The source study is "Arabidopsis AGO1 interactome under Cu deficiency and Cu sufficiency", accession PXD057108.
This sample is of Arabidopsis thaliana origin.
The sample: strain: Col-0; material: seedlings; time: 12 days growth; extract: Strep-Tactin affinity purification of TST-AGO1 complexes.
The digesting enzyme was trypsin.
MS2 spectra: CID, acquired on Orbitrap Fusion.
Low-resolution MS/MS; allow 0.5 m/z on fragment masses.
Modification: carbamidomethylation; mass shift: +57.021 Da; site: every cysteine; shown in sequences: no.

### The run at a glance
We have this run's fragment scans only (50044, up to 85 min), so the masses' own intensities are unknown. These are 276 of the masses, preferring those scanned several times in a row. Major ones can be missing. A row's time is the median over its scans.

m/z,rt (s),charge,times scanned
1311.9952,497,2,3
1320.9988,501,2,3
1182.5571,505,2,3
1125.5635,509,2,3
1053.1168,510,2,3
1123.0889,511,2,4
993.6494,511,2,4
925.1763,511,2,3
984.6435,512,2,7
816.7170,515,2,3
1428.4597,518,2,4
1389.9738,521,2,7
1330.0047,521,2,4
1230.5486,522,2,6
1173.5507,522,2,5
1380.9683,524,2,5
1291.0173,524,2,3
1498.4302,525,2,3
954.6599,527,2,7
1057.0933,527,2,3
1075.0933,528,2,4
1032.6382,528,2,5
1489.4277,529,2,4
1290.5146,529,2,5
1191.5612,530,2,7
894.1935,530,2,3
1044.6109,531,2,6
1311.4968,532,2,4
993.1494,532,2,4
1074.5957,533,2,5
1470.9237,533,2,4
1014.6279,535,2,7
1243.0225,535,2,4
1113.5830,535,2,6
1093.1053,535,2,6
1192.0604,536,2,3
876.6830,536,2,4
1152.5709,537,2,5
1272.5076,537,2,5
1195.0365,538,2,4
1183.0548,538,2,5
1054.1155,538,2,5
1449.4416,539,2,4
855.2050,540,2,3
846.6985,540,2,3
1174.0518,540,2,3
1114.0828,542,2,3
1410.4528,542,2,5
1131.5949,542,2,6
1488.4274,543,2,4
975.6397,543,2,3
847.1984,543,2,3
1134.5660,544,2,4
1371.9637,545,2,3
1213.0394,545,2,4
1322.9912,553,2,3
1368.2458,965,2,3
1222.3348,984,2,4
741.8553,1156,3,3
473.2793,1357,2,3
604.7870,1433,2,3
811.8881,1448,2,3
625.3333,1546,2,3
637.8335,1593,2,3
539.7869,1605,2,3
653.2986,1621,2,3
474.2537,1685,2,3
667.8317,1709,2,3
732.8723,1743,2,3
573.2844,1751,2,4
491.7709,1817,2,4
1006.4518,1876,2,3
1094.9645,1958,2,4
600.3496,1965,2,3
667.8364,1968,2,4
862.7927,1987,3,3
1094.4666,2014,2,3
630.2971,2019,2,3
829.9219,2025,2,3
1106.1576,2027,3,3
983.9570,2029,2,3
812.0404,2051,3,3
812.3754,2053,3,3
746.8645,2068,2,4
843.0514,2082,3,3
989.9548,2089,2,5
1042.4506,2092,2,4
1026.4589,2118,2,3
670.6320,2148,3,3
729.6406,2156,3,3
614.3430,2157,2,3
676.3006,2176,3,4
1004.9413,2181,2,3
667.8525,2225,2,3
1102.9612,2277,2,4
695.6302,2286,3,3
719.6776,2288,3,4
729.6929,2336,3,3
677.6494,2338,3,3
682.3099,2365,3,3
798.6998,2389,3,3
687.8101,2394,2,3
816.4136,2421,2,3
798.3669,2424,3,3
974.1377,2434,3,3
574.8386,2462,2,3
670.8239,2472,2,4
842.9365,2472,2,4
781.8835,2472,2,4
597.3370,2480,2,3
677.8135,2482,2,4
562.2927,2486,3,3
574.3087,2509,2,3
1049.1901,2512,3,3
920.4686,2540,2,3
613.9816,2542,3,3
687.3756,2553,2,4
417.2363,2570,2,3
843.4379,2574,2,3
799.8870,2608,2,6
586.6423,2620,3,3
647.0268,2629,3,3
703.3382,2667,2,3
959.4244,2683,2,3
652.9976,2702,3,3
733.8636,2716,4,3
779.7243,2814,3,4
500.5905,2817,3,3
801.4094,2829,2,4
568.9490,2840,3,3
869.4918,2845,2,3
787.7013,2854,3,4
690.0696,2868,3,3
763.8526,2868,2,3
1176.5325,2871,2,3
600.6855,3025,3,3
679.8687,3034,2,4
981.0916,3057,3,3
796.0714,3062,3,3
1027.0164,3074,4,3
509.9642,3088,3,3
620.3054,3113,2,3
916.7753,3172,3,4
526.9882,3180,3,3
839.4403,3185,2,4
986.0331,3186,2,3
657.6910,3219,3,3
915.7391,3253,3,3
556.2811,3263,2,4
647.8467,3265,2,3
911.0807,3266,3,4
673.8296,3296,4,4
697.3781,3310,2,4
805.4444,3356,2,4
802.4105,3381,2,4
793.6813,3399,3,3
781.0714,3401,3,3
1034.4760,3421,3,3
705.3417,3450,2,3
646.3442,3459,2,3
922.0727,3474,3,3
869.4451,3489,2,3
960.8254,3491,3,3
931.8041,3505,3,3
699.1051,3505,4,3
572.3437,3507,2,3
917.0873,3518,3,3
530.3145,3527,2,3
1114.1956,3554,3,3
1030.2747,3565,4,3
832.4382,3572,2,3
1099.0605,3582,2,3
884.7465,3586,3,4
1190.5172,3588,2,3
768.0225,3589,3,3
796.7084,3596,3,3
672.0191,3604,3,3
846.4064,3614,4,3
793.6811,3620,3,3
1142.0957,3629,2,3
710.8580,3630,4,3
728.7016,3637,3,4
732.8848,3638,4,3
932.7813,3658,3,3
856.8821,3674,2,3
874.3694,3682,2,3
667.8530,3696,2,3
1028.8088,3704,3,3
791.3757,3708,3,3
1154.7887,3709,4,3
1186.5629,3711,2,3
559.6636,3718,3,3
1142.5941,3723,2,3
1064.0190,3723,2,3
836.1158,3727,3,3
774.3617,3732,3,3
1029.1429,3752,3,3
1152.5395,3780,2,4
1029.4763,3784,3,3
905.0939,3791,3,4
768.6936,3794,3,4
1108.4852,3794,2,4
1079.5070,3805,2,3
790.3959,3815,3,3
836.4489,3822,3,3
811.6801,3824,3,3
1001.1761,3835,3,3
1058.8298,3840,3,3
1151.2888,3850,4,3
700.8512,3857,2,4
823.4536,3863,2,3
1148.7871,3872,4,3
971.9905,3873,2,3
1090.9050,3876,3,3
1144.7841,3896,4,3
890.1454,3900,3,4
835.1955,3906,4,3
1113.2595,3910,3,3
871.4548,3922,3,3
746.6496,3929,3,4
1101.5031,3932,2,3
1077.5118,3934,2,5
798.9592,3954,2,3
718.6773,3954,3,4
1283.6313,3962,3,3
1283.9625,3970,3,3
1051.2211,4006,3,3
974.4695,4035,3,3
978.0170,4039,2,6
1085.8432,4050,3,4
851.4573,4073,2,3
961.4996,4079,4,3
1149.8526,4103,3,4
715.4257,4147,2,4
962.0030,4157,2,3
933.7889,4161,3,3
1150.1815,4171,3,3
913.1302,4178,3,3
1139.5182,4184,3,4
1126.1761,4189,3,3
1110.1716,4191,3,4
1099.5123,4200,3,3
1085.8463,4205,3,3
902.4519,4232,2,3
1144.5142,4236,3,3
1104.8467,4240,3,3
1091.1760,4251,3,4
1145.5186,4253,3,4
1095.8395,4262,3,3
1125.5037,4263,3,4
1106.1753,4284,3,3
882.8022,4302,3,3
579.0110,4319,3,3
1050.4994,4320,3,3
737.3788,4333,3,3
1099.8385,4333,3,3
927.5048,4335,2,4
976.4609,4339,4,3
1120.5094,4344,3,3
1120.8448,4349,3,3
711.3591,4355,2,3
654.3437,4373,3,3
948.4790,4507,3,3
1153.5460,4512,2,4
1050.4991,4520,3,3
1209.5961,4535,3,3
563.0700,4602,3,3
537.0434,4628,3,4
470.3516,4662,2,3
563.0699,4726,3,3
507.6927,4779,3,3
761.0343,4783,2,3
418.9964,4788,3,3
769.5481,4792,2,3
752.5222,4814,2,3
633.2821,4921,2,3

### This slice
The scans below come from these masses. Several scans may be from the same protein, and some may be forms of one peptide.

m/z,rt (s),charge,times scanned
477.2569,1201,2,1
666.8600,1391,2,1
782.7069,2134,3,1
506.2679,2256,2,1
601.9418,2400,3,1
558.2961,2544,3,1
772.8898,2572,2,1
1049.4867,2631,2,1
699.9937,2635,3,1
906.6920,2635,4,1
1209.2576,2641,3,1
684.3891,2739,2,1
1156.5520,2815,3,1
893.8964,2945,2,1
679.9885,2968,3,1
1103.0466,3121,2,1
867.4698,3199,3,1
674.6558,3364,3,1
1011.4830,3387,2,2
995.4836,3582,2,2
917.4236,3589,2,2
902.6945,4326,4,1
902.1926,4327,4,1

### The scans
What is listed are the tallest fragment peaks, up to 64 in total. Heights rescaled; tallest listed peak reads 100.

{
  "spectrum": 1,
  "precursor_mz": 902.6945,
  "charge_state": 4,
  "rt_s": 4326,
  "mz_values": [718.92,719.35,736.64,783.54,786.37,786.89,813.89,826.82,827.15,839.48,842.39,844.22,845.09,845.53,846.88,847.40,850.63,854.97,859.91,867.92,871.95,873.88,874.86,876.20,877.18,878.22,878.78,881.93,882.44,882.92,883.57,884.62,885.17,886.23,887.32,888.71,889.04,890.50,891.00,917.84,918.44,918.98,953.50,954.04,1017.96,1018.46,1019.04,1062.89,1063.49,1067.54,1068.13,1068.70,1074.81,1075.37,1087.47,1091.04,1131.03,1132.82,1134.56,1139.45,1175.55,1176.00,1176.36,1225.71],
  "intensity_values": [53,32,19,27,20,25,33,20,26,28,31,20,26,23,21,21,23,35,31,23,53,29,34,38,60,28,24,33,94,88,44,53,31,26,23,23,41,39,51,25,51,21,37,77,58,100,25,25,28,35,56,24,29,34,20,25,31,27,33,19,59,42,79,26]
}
Interpretation: SRGFGFVTMSSVSEVEAAAQQFN[Deamidated]GYELDGRPLR selected as M+1
Conf.: 75%
Next best: SRGFGFVTMSSVSEVEAAAQQFNGYELDGRPLR selected as M+2 - 10%; none of these - 15%
Source protein: RNA-binding protein CP29B, chloroplastic (CP29B, Q9ZUU4)
What each peak is for the first candidate:
y13^2: 783.54
b15^2: 786.37
y16^2: 918.44
y17^2: 954.04
y18^2: 1018.46
y19^2: 1068.13
y20^2: 1132.82
y10: 1175.55
y21^2: 1176.36
y22^2: 1225.71

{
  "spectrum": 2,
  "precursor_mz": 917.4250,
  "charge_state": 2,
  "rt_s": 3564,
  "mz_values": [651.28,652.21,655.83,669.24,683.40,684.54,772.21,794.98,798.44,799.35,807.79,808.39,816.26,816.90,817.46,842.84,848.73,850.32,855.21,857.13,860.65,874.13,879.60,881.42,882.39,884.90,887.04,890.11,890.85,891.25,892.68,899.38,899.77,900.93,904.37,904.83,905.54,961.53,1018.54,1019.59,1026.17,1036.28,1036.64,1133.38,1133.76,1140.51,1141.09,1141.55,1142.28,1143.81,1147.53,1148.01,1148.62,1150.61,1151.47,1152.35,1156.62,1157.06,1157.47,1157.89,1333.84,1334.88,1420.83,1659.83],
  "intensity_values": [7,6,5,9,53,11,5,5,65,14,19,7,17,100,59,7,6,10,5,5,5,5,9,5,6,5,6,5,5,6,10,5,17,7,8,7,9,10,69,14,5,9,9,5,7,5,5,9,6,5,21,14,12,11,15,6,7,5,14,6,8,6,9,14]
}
Interpretation: SNPDSWEGYDPAQLVR
Conf.: 99%
Source protein: Flowering time control protein FPA (FPA, Q8LPQ9)
What each peak is:
b6-18: 669.24
y6: 683.40
y6 isotope: 684.54
y7: 798.44
b7: 816.26
y14^2: 816.90
b8-18: 855.21
y15^2: 874.13
y8: 961.53
y9: 1018.54
y9 isotope: 1019.59
b9: 1036.28
b10-18: 1133.38
y10: 1147.53
b10: 1151.47
b10 isotope: 1152.35
y11: 1333.84
y11 isotope: 1334.88
y12: 1420.83
b15: 1659.83

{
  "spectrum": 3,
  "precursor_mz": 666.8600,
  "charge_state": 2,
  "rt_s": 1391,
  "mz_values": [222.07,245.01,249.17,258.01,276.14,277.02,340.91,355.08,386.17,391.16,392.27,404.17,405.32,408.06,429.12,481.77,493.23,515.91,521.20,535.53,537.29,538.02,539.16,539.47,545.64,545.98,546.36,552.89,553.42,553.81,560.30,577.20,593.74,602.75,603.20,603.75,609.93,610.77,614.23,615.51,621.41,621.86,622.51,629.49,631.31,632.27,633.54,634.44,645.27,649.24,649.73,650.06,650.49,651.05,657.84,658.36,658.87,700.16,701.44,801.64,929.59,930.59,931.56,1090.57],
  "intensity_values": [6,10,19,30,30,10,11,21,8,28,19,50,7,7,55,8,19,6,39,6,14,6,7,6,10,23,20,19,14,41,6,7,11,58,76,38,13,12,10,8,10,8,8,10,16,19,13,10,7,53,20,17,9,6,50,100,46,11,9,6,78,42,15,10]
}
Interpretation: IEYARPAKPCK
Conf.: 80%
Next best: none of these - 20%
Source protein: Flowering time control protein FPA (FPA, Q8LPQ9), if the peptide is right
What each peak is:
y3-18: 386.17
y3: 404.17
y3 isotope: 405.32
y7^2: 429.12
y9^2: 545.98
y5: 603.20
b5: 633.54
p-18^2: 657.84
y6: 700.16
b7: 801.64
b8: 929.59
b8 isotope: 930.59
y9: 1090.57

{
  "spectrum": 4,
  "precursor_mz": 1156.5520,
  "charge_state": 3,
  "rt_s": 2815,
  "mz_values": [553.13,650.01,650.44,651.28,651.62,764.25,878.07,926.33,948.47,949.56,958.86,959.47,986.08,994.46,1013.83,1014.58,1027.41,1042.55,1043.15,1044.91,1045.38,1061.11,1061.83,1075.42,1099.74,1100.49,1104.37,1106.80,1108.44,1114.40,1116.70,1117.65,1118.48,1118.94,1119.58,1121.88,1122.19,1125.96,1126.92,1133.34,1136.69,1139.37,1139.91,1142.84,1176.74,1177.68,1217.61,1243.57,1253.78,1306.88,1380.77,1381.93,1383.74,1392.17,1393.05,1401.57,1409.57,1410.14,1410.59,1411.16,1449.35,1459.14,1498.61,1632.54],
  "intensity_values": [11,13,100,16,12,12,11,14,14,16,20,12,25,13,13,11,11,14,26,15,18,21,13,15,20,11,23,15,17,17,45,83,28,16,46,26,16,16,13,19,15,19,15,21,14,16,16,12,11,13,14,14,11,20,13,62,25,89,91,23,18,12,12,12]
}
Interpretation: GPQTVHDASNQSFQQYGNQYTPAGQLPPPPSR
Conf.: 60%
Next best: none of these - 40%
Source protein: Flowering time control protein FPA (FPA, Q8LPQ9), if the peptide is right
What each peak is:
y5: 553.13
y6: 650.44
y6 isotope: 651.28
y9: 948.47
y18^2: 986.08
b19^2: 1044.91
y11: 1116.70
b20^2: 1125.96
b21^2: 1176.74
y12: 1217.61
y13: 1380.77
y13 isotope: 1381.93
b26^2: 1410.14
b27-18^2: 1449.35

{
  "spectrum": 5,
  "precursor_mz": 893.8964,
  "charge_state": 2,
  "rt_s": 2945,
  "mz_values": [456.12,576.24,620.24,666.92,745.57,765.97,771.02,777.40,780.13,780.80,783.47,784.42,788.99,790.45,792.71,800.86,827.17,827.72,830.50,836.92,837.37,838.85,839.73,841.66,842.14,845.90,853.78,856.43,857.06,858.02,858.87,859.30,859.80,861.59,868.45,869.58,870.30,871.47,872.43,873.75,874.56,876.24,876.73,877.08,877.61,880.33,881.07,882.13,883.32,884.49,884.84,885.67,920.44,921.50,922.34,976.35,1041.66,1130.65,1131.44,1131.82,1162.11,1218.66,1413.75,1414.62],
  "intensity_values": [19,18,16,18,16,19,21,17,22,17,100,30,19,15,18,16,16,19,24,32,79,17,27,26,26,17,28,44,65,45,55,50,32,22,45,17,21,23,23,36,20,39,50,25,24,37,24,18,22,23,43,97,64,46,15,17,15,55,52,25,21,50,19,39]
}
Interpretation: [Gln->pyro-Glu]-QESQSNPLHYMDQAR
Conf.: 99%
Source protein: Flowering time control protein FPA (FPA, Q8LPQ9)
What each peak is:
b4: 456.12
y5: 620.24
y6: 783.47
y6 isotope: 784.42
p-18^2: 884.84
y7: 920.44
y7 isotope: 921.50
y9: 1130.65
b12: 1413.75

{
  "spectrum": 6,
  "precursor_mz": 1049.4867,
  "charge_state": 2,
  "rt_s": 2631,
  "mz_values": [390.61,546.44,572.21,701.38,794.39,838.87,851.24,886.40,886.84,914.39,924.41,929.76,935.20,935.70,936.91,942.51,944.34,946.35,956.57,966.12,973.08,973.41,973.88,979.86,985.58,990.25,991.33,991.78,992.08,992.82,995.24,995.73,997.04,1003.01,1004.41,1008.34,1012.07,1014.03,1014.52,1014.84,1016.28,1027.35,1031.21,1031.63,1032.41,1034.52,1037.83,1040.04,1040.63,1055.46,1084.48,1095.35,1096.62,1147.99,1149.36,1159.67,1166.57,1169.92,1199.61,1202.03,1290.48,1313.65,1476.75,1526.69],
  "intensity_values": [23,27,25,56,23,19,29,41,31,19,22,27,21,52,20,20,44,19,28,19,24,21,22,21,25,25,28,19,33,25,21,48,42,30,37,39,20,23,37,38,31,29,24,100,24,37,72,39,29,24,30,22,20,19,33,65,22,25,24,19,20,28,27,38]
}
Interpretation: SYNGAEYNDVVGKEPNWR
Conf.: 99%
Source protein: Flowering time control protein FPA (FPA, Q8LPQ9)
What each peak is:
y4: 572.21
y5: 701.38
y14^2: 838.87
y7: 886.40
y16^2: 924.41
y8: 985.58
b9: 1014.52
p-18^2: 1040.04
y9: 1084.48
b10-18: 1095.35
y10: 1199.61
y11: 1313.65
y12: 1476.75
b14: 1526.69

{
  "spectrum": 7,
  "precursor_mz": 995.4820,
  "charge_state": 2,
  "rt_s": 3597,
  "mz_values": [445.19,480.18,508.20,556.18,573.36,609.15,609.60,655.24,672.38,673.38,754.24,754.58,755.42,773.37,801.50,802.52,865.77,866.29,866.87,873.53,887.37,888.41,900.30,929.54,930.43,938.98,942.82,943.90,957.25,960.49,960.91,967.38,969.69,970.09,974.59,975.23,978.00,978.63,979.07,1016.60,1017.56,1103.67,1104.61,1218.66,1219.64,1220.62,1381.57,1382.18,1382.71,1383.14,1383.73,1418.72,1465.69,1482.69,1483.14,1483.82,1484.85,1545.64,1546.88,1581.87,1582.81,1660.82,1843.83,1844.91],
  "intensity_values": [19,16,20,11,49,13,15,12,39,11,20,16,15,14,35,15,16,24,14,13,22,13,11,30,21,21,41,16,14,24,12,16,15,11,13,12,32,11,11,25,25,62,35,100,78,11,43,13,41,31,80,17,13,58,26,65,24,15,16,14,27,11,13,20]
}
Interpretation: GFGFVTYDSSQEVQNAIK
Conf.: 99%
Source protein: RNA-binding protein CP29B, chloroplastic (CP29B, Q9ZUU4)
What each peak is:
y4: 445.19
b5: 508.20
y5: 573.36
y6: 672.38
y6 isotope: 673.38
y7: 801.50
y7 isotope: 802.52
b8: 887.37
b8 isotope: 888.41
y8: 929.54
y8 isotope: 930.43
b9: 974.59
y9: 1016.60
y10: 1103.67
y10 isotope: 1104.61
y11: 1218.66
y11 isotope: 1219.64
y12: 1381.57
y13-17: 1465.69
y13: 1482.69
b14: 1545.64
y14: 1581.87
b17: 1843.83

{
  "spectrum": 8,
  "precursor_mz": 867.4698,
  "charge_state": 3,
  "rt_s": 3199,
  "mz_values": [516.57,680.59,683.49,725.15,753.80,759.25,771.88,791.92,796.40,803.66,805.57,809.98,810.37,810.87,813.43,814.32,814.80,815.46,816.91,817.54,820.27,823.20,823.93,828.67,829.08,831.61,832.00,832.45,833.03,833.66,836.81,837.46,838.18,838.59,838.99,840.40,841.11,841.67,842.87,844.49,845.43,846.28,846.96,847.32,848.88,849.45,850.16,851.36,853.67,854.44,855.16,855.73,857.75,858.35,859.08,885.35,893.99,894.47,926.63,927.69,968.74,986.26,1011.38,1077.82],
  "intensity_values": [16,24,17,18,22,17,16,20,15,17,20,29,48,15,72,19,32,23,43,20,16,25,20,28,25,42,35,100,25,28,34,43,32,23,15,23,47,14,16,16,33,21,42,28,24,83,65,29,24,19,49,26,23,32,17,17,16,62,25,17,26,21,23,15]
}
Interpretation: RPSAN[Deamidated]GTGILPSPTGPGILPSPAQGTR
Conf.: 10%
Next best: RPSAN[Deamidated]GTGLLPSPTGPGILPSPAQGTR - 10%; RPSANGTGILPSPTGPGILPSPAQGTR selected as M+1 - 10%; none of these - 70%
Source protein: Flowering time control protein FPA (FPA, Q8LPQ9), if the peptide is right
What each peak is for the first candidate:
y15^2: 725.15
y8: 813.43
y8 isotope: 814.32
y17^2: 816.91
b18^2: 838.18
b19^2: 894.47
y9: 926.63
y9 isotope: 927.69
b10: 968.74

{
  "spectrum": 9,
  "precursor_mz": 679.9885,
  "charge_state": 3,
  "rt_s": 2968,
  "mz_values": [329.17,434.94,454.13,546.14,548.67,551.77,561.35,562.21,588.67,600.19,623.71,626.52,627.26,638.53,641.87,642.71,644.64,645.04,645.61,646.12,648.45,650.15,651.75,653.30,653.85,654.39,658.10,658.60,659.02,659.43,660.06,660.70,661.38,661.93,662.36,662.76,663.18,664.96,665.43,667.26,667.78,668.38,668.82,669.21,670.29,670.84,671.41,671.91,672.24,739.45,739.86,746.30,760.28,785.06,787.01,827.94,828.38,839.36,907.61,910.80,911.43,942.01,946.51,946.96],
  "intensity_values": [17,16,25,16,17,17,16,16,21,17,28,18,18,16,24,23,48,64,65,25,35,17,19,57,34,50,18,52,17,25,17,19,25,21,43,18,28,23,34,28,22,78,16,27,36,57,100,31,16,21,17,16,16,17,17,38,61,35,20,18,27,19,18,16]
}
Interpretation: KTAFIDYYEM[Oxidation]DDALQAK
Conf.: 90%
Source protein: Flowering time control protein FPA (FPA, Q8LPQ9)
What each peak is:
y3-17: 329.17
y8^2: 454.13
b5: 561.35
y10^2: 600.19
y6-18: 627.26
y6: 645.04
y12^2: 739.45
y7: 760.28
b7: 839.36
b15^2: 910.80
b16^2 or y16-18^2: 946.51

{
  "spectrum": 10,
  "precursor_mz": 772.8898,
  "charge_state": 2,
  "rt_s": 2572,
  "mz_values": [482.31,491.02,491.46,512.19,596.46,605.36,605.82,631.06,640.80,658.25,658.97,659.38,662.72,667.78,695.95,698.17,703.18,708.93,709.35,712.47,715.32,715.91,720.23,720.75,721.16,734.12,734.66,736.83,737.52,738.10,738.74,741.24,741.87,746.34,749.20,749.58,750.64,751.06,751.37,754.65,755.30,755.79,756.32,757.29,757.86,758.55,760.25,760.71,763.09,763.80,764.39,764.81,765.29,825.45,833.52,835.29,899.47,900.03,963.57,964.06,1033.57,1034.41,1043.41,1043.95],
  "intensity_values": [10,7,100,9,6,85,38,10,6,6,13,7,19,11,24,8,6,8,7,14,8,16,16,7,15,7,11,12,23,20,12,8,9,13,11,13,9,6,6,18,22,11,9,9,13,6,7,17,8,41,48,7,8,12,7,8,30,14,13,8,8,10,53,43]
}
Interpretation: YGDIDRITVYSSR
Conf.: 99%
Source protein: Flowering time control protein FPA (FPA, Q8LPQ9)
What each peak is:
y8^2: 491.46
y4: 512.19
y10^2: 605.36
b6-17: 703.18
y6: 712.47
b6: 720.23
p-18^2: 763.80
y7: 825.45
b7: 833.52
y8-18: 963.57
b9: 1033.57

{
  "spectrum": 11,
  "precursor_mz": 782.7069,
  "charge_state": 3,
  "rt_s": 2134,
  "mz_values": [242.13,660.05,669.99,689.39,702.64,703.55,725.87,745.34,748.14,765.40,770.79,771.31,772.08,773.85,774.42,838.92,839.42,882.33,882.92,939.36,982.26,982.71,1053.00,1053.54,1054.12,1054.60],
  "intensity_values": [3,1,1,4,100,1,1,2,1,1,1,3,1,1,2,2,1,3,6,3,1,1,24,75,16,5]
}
Interpretation: LQPMISGDGQGTTDGEVDKNQR
Conf.: 60%
Next best: none of these - 40%
Source protein: Flowering time control protein FPA (FPA, Q8LPQ9), if the peptide is right
What each peak is:
b2: 242.13
y20^3: 702.64
y16^2: 838.92
y18^2: 939.36
y20^2: 1053.00

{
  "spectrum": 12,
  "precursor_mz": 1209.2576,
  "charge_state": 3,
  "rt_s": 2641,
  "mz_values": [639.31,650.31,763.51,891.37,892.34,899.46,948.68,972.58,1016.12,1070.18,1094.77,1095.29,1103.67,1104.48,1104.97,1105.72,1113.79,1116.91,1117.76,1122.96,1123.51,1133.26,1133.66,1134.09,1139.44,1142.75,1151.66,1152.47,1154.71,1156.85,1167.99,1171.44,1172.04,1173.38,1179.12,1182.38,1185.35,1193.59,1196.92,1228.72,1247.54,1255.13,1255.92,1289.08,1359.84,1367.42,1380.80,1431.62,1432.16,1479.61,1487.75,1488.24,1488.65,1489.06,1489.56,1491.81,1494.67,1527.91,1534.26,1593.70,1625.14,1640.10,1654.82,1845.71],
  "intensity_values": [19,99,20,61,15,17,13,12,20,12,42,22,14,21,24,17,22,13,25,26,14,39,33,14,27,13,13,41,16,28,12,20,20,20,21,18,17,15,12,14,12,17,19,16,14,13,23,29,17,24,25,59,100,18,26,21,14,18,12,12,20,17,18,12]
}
Interpretation: RGPQTVHDASN[Deamidated]QSFQQYGNQYTPAGQLPPPPSR selected as M+1
Conf.: 25%
Next best: RGPQTVHDASNQSFQQYGN[Deamidated]QYTPAGQLPPPPSR selected as M+1 - 20%; RGPQTVHDASNQSFQQYGNQYTPAGQLPPPPSR selected as M+2 - 15%; RGPQTVHDASNQSFQQYGNQ[Deamidated]YTPAGQLPPPPSR selected as M+1 - 10%; none of these - 30%
Source protein: Flowering time control protein FPA (FPA, Q8LPQ9), if the peptide is right
What each peak is for the first candidate:
b6: 639.31
y6: 650.31
y7: 763.51
y8 or b8: 891.37
b20^2: 1122.96
b22^2: 1255.13
y23^2: 1289.08
b25^2 or y25^2: 1367.42
y13: 1380.80
b26^2: 1431.62
b27^2: 1488.65
y14-17: 1491.81
y29^2: 1593.70
b15: 1654.82

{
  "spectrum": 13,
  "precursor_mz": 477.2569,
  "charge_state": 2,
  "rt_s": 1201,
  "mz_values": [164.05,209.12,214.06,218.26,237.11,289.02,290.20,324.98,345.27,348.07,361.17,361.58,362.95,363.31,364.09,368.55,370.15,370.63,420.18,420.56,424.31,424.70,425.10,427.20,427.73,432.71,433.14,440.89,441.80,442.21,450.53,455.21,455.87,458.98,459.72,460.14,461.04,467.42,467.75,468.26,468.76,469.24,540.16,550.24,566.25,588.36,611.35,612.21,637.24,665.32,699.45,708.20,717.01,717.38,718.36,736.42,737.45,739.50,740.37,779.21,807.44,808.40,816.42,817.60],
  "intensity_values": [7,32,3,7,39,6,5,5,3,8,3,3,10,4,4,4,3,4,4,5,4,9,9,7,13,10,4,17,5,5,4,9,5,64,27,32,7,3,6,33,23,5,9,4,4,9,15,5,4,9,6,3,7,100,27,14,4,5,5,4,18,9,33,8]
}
Interpretation: HVEEAVAAK
Conf.: 99%
Source protein: Flowering time control protein FPA (FPA, Q8LPQ9)
What each peak is:
a2: 209.12
y2: 218.26
b2: 237.11
b3-18: 348.07
p-18^2: 468.26
b5: 566.25
y6: 588.36
b6: 665.32
y7-18: 699.45
y7: 717.38
b7: 736.42
b7 isotope: 737.45
b8: 807.44
b8 isotope: 808.40
y8: 816.42
y8 isotope: 817.60

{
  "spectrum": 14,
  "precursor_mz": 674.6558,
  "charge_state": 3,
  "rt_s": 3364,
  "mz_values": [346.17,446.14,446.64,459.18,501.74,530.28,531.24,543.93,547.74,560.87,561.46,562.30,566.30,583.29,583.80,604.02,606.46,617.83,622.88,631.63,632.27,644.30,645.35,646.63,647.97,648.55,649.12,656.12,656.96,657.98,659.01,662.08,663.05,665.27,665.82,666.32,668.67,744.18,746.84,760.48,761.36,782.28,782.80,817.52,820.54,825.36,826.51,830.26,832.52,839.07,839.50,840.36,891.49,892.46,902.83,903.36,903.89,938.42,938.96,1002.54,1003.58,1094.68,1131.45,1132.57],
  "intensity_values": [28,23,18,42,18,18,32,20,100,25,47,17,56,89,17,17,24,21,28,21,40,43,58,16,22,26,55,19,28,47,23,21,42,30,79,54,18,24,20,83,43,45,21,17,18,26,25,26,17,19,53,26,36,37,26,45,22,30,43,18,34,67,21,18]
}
Compared with scan 9, this peptide measures about 16.00 Da lighter. Recurring here: scan 9's b5, b7, y6 and y7. Shifted by that mass, divided by the ion's charge: that scan's y8^2 to 446.14.
Interpretation: KTAFIDYYEMDDALQAK
Conf.: 99%
Source protein: Flowering time control protein FPA (FPA, Q8LPQ9)
What each peak is:
y3: 346.17
y8^2: 446.14
y4: 459.18
b8^2 or y9-18^2: 501.74
y5: 530.28
b5: 561.46
b5 isotope: 562.30
b9^2: 566.30
b10-18^2: 622.88
b10^2: 632.27
y6: 645.35
b12^2: 746.84
y7: 760.48
y7 isotope: 761.36
b13^2: 782.28
b14^2: 839.07
b7: 839.50
b7 isotope: 840.36
y8: 891.49
b15^2: 903.36
b16^2 or y16-18^2: 938.42
b8: 1002.54
b9: 1131.45
b9 isotope: 1132.57

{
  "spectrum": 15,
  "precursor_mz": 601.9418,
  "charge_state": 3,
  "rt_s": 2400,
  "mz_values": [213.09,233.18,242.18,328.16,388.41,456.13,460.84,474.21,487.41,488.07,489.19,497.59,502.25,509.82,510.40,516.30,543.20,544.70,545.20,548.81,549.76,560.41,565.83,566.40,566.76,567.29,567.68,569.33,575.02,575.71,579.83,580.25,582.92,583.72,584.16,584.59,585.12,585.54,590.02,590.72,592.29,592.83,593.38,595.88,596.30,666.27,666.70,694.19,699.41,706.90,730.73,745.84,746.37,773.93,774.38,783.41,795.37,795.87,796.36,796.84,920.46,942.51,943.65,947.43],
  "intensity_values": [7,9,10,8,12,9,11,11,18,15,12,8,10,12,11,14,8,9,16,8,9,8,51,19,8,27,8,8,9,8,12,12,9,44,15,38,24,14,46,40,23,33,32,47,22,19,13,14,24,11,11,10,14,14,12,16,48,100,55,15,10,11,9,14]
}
Interpretation: QESQSNPLHYMDQAR
Conf.: 99%
Source protein: Flowering time control protein FPA (FPA, Q8LPQ9)
What each peak is:
b3-17: 328.16
b4-17: 456.13
y7^2: 460.84
b5-17: 543.20
b5: 560.41
y9^2: 565.83
b10-18^2: 583.72
b10^2: 592.83
p-18^3: 595.88
y11^2: 666.27
y12^2: 730.73
y13^2: 773.93
y6: 783.41
y7: 920.46

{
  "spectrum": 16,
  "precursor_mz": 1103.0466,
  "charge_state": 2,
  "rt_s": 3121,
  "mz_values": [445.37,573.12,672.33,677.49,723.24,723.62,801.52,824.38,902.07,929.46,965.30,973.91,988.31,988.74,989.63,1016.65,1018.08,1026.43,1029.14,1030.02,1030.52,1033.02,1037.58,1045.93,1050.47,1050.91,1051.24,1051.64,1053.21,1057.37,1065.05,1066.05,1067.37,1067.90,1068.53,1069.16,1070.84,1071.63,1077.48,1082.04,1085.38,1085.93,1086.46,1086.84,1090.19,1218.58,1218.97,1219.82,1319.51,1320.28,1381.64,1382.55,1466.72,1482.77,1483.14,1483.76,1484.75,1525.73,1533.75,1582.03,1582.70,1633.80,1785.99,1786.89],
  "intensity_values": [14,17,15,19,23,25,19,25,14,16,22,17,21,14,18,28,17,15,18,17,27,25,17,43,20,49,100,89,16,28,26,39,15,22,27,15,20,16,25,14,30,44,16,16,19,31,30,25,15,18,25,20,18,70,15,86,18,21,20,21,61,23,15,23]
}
Compared with scan 7, this peptide measures about 215.13 Da heavier. Recurring here: that scan's y6, y7, y8, y9, y11, y12, y13 and y14. Shifted by that mass: that scan's b5 to 723.62 (b7 here).
Interpretation: SKGFGFVTYDSSQEVQNAIK
Conf.: 99%
Source protein: RNA-binding protein CP29B, chloroplastic (CP29B, Q9ZUU4)
What each peak is:
y4: 445.37
y6: 672.33
b7: 723.62
y7: 801.52
b8: 824.38
y8: 929.46
y9: 1016.65
y11: 1218.58
y12: 1381.64
y12 isotope: 1382.55
y13: 1482.77
b14: 1533.75
y14: 1582.03
y16: 1785.99

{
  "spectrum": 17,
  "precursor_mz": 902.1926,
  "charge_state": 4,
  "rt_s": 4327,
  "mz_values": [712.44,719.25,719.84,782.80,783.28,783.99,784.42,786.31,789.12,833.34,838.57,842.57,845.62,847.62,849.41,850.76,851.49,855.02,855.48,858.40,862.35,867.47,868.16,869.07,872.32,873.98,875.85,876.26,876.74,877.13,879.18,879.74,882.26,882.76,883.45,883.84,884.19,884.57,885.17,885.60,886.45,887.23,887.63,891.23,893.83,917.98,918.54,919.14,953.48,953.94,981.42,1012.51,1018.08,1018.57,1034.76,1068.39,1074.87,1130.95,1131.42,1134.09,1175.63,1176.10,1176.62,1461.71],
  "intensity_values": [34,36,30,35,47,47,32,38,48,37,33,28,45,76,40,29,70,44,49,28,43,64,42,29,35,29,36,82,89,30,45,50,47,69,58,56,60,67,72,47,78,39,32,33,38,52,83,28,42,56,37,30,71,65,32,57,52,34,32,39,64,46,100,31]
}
Interpretation: SRGFGFVTMSSVSEVEAAAQQFNGYELDGRPLR
Conf.: 90%
Source protein: RNA-binding protein CP29B, chloroplastic (CP29B, Q9ZUU4)
What each peak is:
b16^2: 850.76
b17^2: 886.45
y16^2: 917.98
y17^2: 953.94
y18^2: 1018.08
y10: 1175.63

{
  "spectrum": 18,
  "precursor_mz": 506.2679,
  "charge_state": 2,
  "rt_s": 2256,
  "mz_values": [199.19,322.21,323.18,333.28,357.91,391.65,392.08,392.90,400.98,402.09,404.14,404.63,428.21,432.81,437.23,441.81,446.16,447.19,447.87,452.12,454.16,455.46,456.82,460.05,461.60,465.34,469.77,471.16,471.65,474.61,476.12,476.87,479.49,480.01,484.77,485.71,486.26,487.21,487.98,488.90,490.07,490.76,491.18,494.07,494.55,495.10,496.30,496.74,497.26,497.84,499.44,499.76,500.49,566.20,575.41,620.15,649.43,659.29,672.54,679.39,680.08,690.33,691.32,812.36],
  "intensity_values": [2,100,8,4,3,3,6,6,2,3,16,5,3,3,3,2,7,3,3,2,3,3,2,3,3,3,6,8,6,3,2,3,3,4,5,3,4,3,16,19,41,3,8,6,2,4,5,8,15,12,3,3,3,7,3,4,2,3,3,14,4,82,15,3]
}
Interpretation: FGKIEDFR
Conf.: 99%
Source protein: Flowering time control protein FPA (FPA, Q8LPQ9)
What each peak is:
y2: 322.21
y6^2: 404.14
b4-18: 428.21
y3: 437.23
p-18^2: 497.26
y4: 566.20
y5: 679.39
b6: 690.33
b6 isotope: 691.32

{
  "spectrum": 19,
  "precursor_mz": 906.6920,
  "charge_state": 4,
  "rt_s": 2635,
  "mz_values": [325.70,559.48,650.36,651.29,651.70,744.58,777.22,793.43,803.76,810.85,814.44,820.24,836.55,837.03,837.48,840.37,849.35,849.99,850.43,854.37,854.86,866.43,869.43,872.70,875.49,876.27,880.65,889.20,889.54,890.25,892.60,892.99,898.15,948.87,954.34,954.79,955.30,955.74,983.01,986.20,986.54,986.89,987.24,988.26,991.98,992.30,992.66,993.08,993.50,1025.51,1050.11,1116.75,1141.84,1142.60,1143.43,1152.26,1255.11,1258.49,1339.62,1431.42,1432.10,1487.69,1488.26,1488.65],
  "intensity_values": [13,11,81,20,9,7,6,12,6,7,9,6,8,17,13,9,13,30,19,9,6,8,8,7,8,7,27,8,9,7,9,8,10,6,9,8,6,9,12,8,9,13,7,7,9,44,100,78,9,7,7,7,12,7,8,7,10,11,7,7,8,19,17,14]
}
Interpretation: RGPQTVHDASNQSFQQYGNQYTPAGQLPPPPSR
Conf.: 90%
Source protein: Flowering time control protein FPA (FPA, Q8LPQ9)
What each peak is:
y6^2: 325.70
y6: 650.36
y6 isotope: 651.29
b22^3: 837.03
y16^2: 840.37
y18^2: 986.20
b27^3: 992.30
y11: 1116.75
b26^2: 1431.42
b27^2: 1487.69

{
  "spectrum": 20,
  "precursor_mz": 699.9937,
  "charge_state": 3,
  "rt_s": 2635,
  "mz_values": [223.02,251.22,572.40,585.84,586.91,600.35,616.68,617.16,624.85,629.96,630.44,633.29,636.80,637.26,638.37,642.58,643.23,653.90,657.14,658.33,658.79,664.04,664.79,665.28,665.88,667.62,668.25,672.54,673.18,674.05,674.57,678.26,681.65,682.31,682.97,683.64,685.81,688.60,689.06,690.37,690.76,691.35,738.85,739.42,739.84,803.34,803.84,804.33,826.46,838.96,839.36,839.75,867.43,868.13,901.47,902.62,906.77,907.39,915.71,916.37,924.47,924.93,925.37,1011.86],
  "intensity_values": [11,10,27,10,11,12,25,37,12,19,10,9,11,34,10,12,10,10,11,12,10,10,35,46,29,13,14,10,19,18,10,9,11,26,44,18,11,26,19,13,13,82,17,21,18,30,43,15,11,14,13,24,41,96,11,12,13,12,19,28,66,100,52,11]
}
Interpretation: SYNGAEYNDVVGKEPNWR
Conf.: 90%
Source protein: Flowering time control protein FPA (FPA, Q8LPQ9)
What each peak is:
a2: 223.02
b2: 251.22
y4: 572.40
y10^2: 600.35
y12^2: 738.85
y13^2 or b15-18^2: 803.34
y14^2: 838.96
y15^2: 867.43
y16^2: 924.93

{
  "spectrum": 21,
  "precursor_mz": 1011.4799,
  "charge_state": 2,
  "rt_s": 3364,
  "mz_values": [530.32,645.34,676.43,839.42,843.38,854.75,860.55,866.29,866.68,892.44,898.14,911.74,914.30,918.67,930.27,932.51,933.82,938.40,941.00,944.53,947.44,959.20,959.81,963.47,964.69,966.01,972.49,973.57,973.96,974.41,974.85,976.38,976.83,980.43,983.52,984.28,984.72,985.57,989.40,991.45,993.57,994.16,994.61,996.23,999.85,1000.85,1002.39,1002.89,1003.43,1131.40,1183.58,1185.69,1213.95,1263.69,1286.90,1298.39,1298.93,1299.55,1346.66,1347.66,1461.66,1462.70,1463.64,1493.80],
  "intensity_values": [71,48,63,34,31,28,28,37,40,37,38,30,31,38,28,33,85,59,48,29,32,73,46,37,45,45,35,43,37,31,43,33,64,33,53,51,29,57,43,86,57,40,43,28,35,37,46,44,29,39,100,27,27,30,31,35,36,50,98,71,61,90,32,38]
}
The same neutral mass as scan 14, in a different charge state and at about the same time. Shared peaks include scan 14's b7, y5 and y6.
Interpretation: KTAFIDYYEMDDALQAK
Conf.: 99%
Source protein: Flowering time control protein FPA (FPA, Q8LPQ9)
What each peak is:
y5: 530.32
y6: 645.34
b6: 676.43
b7: 839.42
y16^2: 947.44
p-18^2: 1002.89
y10: 1183.58
y11: 1346.66
y11 isotope: 1347.66
y12: 1461.66

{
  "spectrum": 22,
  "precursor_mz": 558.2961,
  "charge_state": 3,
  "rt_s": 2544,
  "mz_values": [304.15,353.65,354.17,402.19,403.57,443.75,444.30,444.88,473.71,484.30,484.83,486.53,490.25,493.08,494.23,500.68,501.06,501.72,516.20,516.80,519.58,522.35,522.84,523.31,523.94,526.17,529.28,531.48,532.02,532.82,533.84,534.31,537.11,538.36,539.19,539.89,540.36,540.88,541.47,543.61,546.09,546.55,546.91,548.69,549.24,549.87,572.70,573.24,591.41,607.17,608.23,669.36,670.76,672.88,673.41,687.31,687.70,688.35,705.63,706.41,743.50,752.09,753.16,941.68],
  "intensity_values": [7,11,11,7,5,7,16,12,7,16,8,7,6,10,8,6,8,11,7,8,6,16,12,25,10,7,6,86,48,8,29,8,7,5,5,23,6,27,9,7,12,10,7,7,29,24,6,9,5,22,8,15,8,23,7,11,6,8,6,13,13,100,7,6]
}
Interpretation: GIETKLPEVVNCSAR
Conf.: 99%
Source protein: Flowering time control protein FPA (FPA, Q8LPQ9)
What each peak is:
y6^2: 353.65
b9^2: 484.30
y4: 493.08
y13^3: 501.72
y9^2: 516.20
b5: 529.28
b10^2: 533.84
y10^2: 573.24
y5: 607.17
y5 isotope: 608.23
b12^2: 670.76
y12^2: 687.31
y6: 706.41
y13^2: 752.09

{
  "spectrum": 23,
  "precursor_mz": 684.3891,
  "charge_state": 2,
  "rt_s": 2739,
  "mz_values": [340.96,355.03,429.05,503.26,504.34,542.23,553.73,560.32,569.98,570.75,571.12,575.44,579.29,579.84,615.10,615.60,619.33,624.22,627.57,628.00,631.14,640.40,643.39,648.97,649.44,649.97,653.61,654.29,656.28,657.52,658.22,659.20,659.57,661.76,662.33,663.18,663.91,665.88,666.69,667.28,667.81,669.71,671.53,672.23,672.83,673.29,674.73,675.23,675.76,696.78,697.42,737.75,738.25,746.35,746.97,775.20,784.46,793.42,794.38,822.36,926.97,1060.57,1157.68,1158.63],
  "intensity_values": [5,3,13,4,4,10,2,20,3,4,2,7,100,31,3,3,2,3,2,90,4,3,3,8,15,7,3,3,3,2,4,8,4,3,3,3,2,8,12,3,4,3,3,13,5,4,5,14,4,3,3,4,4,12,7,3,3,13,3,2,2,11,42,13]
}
Interpretation: unknown

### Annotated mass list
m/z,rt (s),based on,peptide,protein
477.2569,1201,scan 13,HVEEAVAAK,FPA
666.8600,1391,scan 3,IEYARPAKPCK (uncertain),"FPA, if the peptide is right"
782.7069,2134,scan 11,LQPMISGDGQGTTDGEVDKNQR (uncertain),"FPA, if the peptide is right"
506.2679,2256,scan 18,FGKIEDFR,FPA
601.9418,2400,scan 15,QESQSNPLHYMDQAR,FPA
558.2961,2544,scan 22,GIETKLPEVVNCSAR,FPA
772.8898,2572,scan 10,YGDIDRITVYSSR,FPA
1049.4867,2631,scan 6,SYNGAEYNDVVGKEPNWR,FPA
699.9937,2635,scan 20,SYNGAEYNDVVGKEPNWR,FPA
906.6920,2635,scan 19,RGPQTVHDASNQSFQQYGNQYTPAGQLPPPPSR,FPA
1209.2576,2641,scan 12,RGPQTVHDASN[Deamidated]QSFQQYGNQYTPAGQLPPPPSR selected as M+1 (only a guess),"FPA, if the peptide is right"
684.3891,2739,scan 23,unlabelled,-
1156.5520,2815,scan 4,GPQTVHDASNQSFQQYGNQYTPAGQLPPPPSR (uncertain),"FPA, if the peptide is right"
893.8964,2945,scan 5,[Gln->pyro-Glu]-QESQSNPLHYMDQAR,FPA
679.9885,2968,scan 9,KTAFIDYYEM[Oxidation]DDALQAK,FPA
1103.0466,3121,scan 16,SKGFGFVTYDSSQEVQNAIK,CP29B
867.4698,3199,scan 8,RPSAN[Deamidated]GTGILPSPTGPGILPSPAQGTR (only a guess),"FPA, if the peptide is right"
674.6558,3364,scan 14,KTAFIDYYEMDDALQAK,FPA
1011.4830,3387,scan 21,KTAFIDYYEMDDALQAK,FPA
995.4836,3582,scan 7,GFGFVTYDSSQEVQNAIK,CP29B
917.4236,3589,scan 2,SNPDSWEGYDPAQLVR,FPA
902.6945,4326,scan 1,SRGFGFVTMSSVSEVEAAAQQFN[Deamidated]GYELDGRPLR selected as M+1 (uncertain),CP29B
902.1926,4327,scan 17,SRGFGFVTMSSVSEVEAAAQQFNGYELDGRPLR,CP29B

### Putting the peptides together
- Scans 1, 7, 16 and 17: 3 peptides of RNA-binding protein CP29B, chloroplastic (CP29B, Q9ZUU4). These scans cover residues 131-163 and 244-263 of its 289 residues.
- Scans 2, 5, 6, 9, 10, 13, 14, 15, 18, 19, 20, 21 and 22: 9 peptides of Flowering time control protein FPA (FPA, Q8LPQ9). These scans cover residues 41-53, 62-70, 118-125, 131-147, 333-350, 382-397, 463-477, 574-588 and 694-726 of its 901 residues. Scans 3, 4, 8, 11 and 12 may belong here too.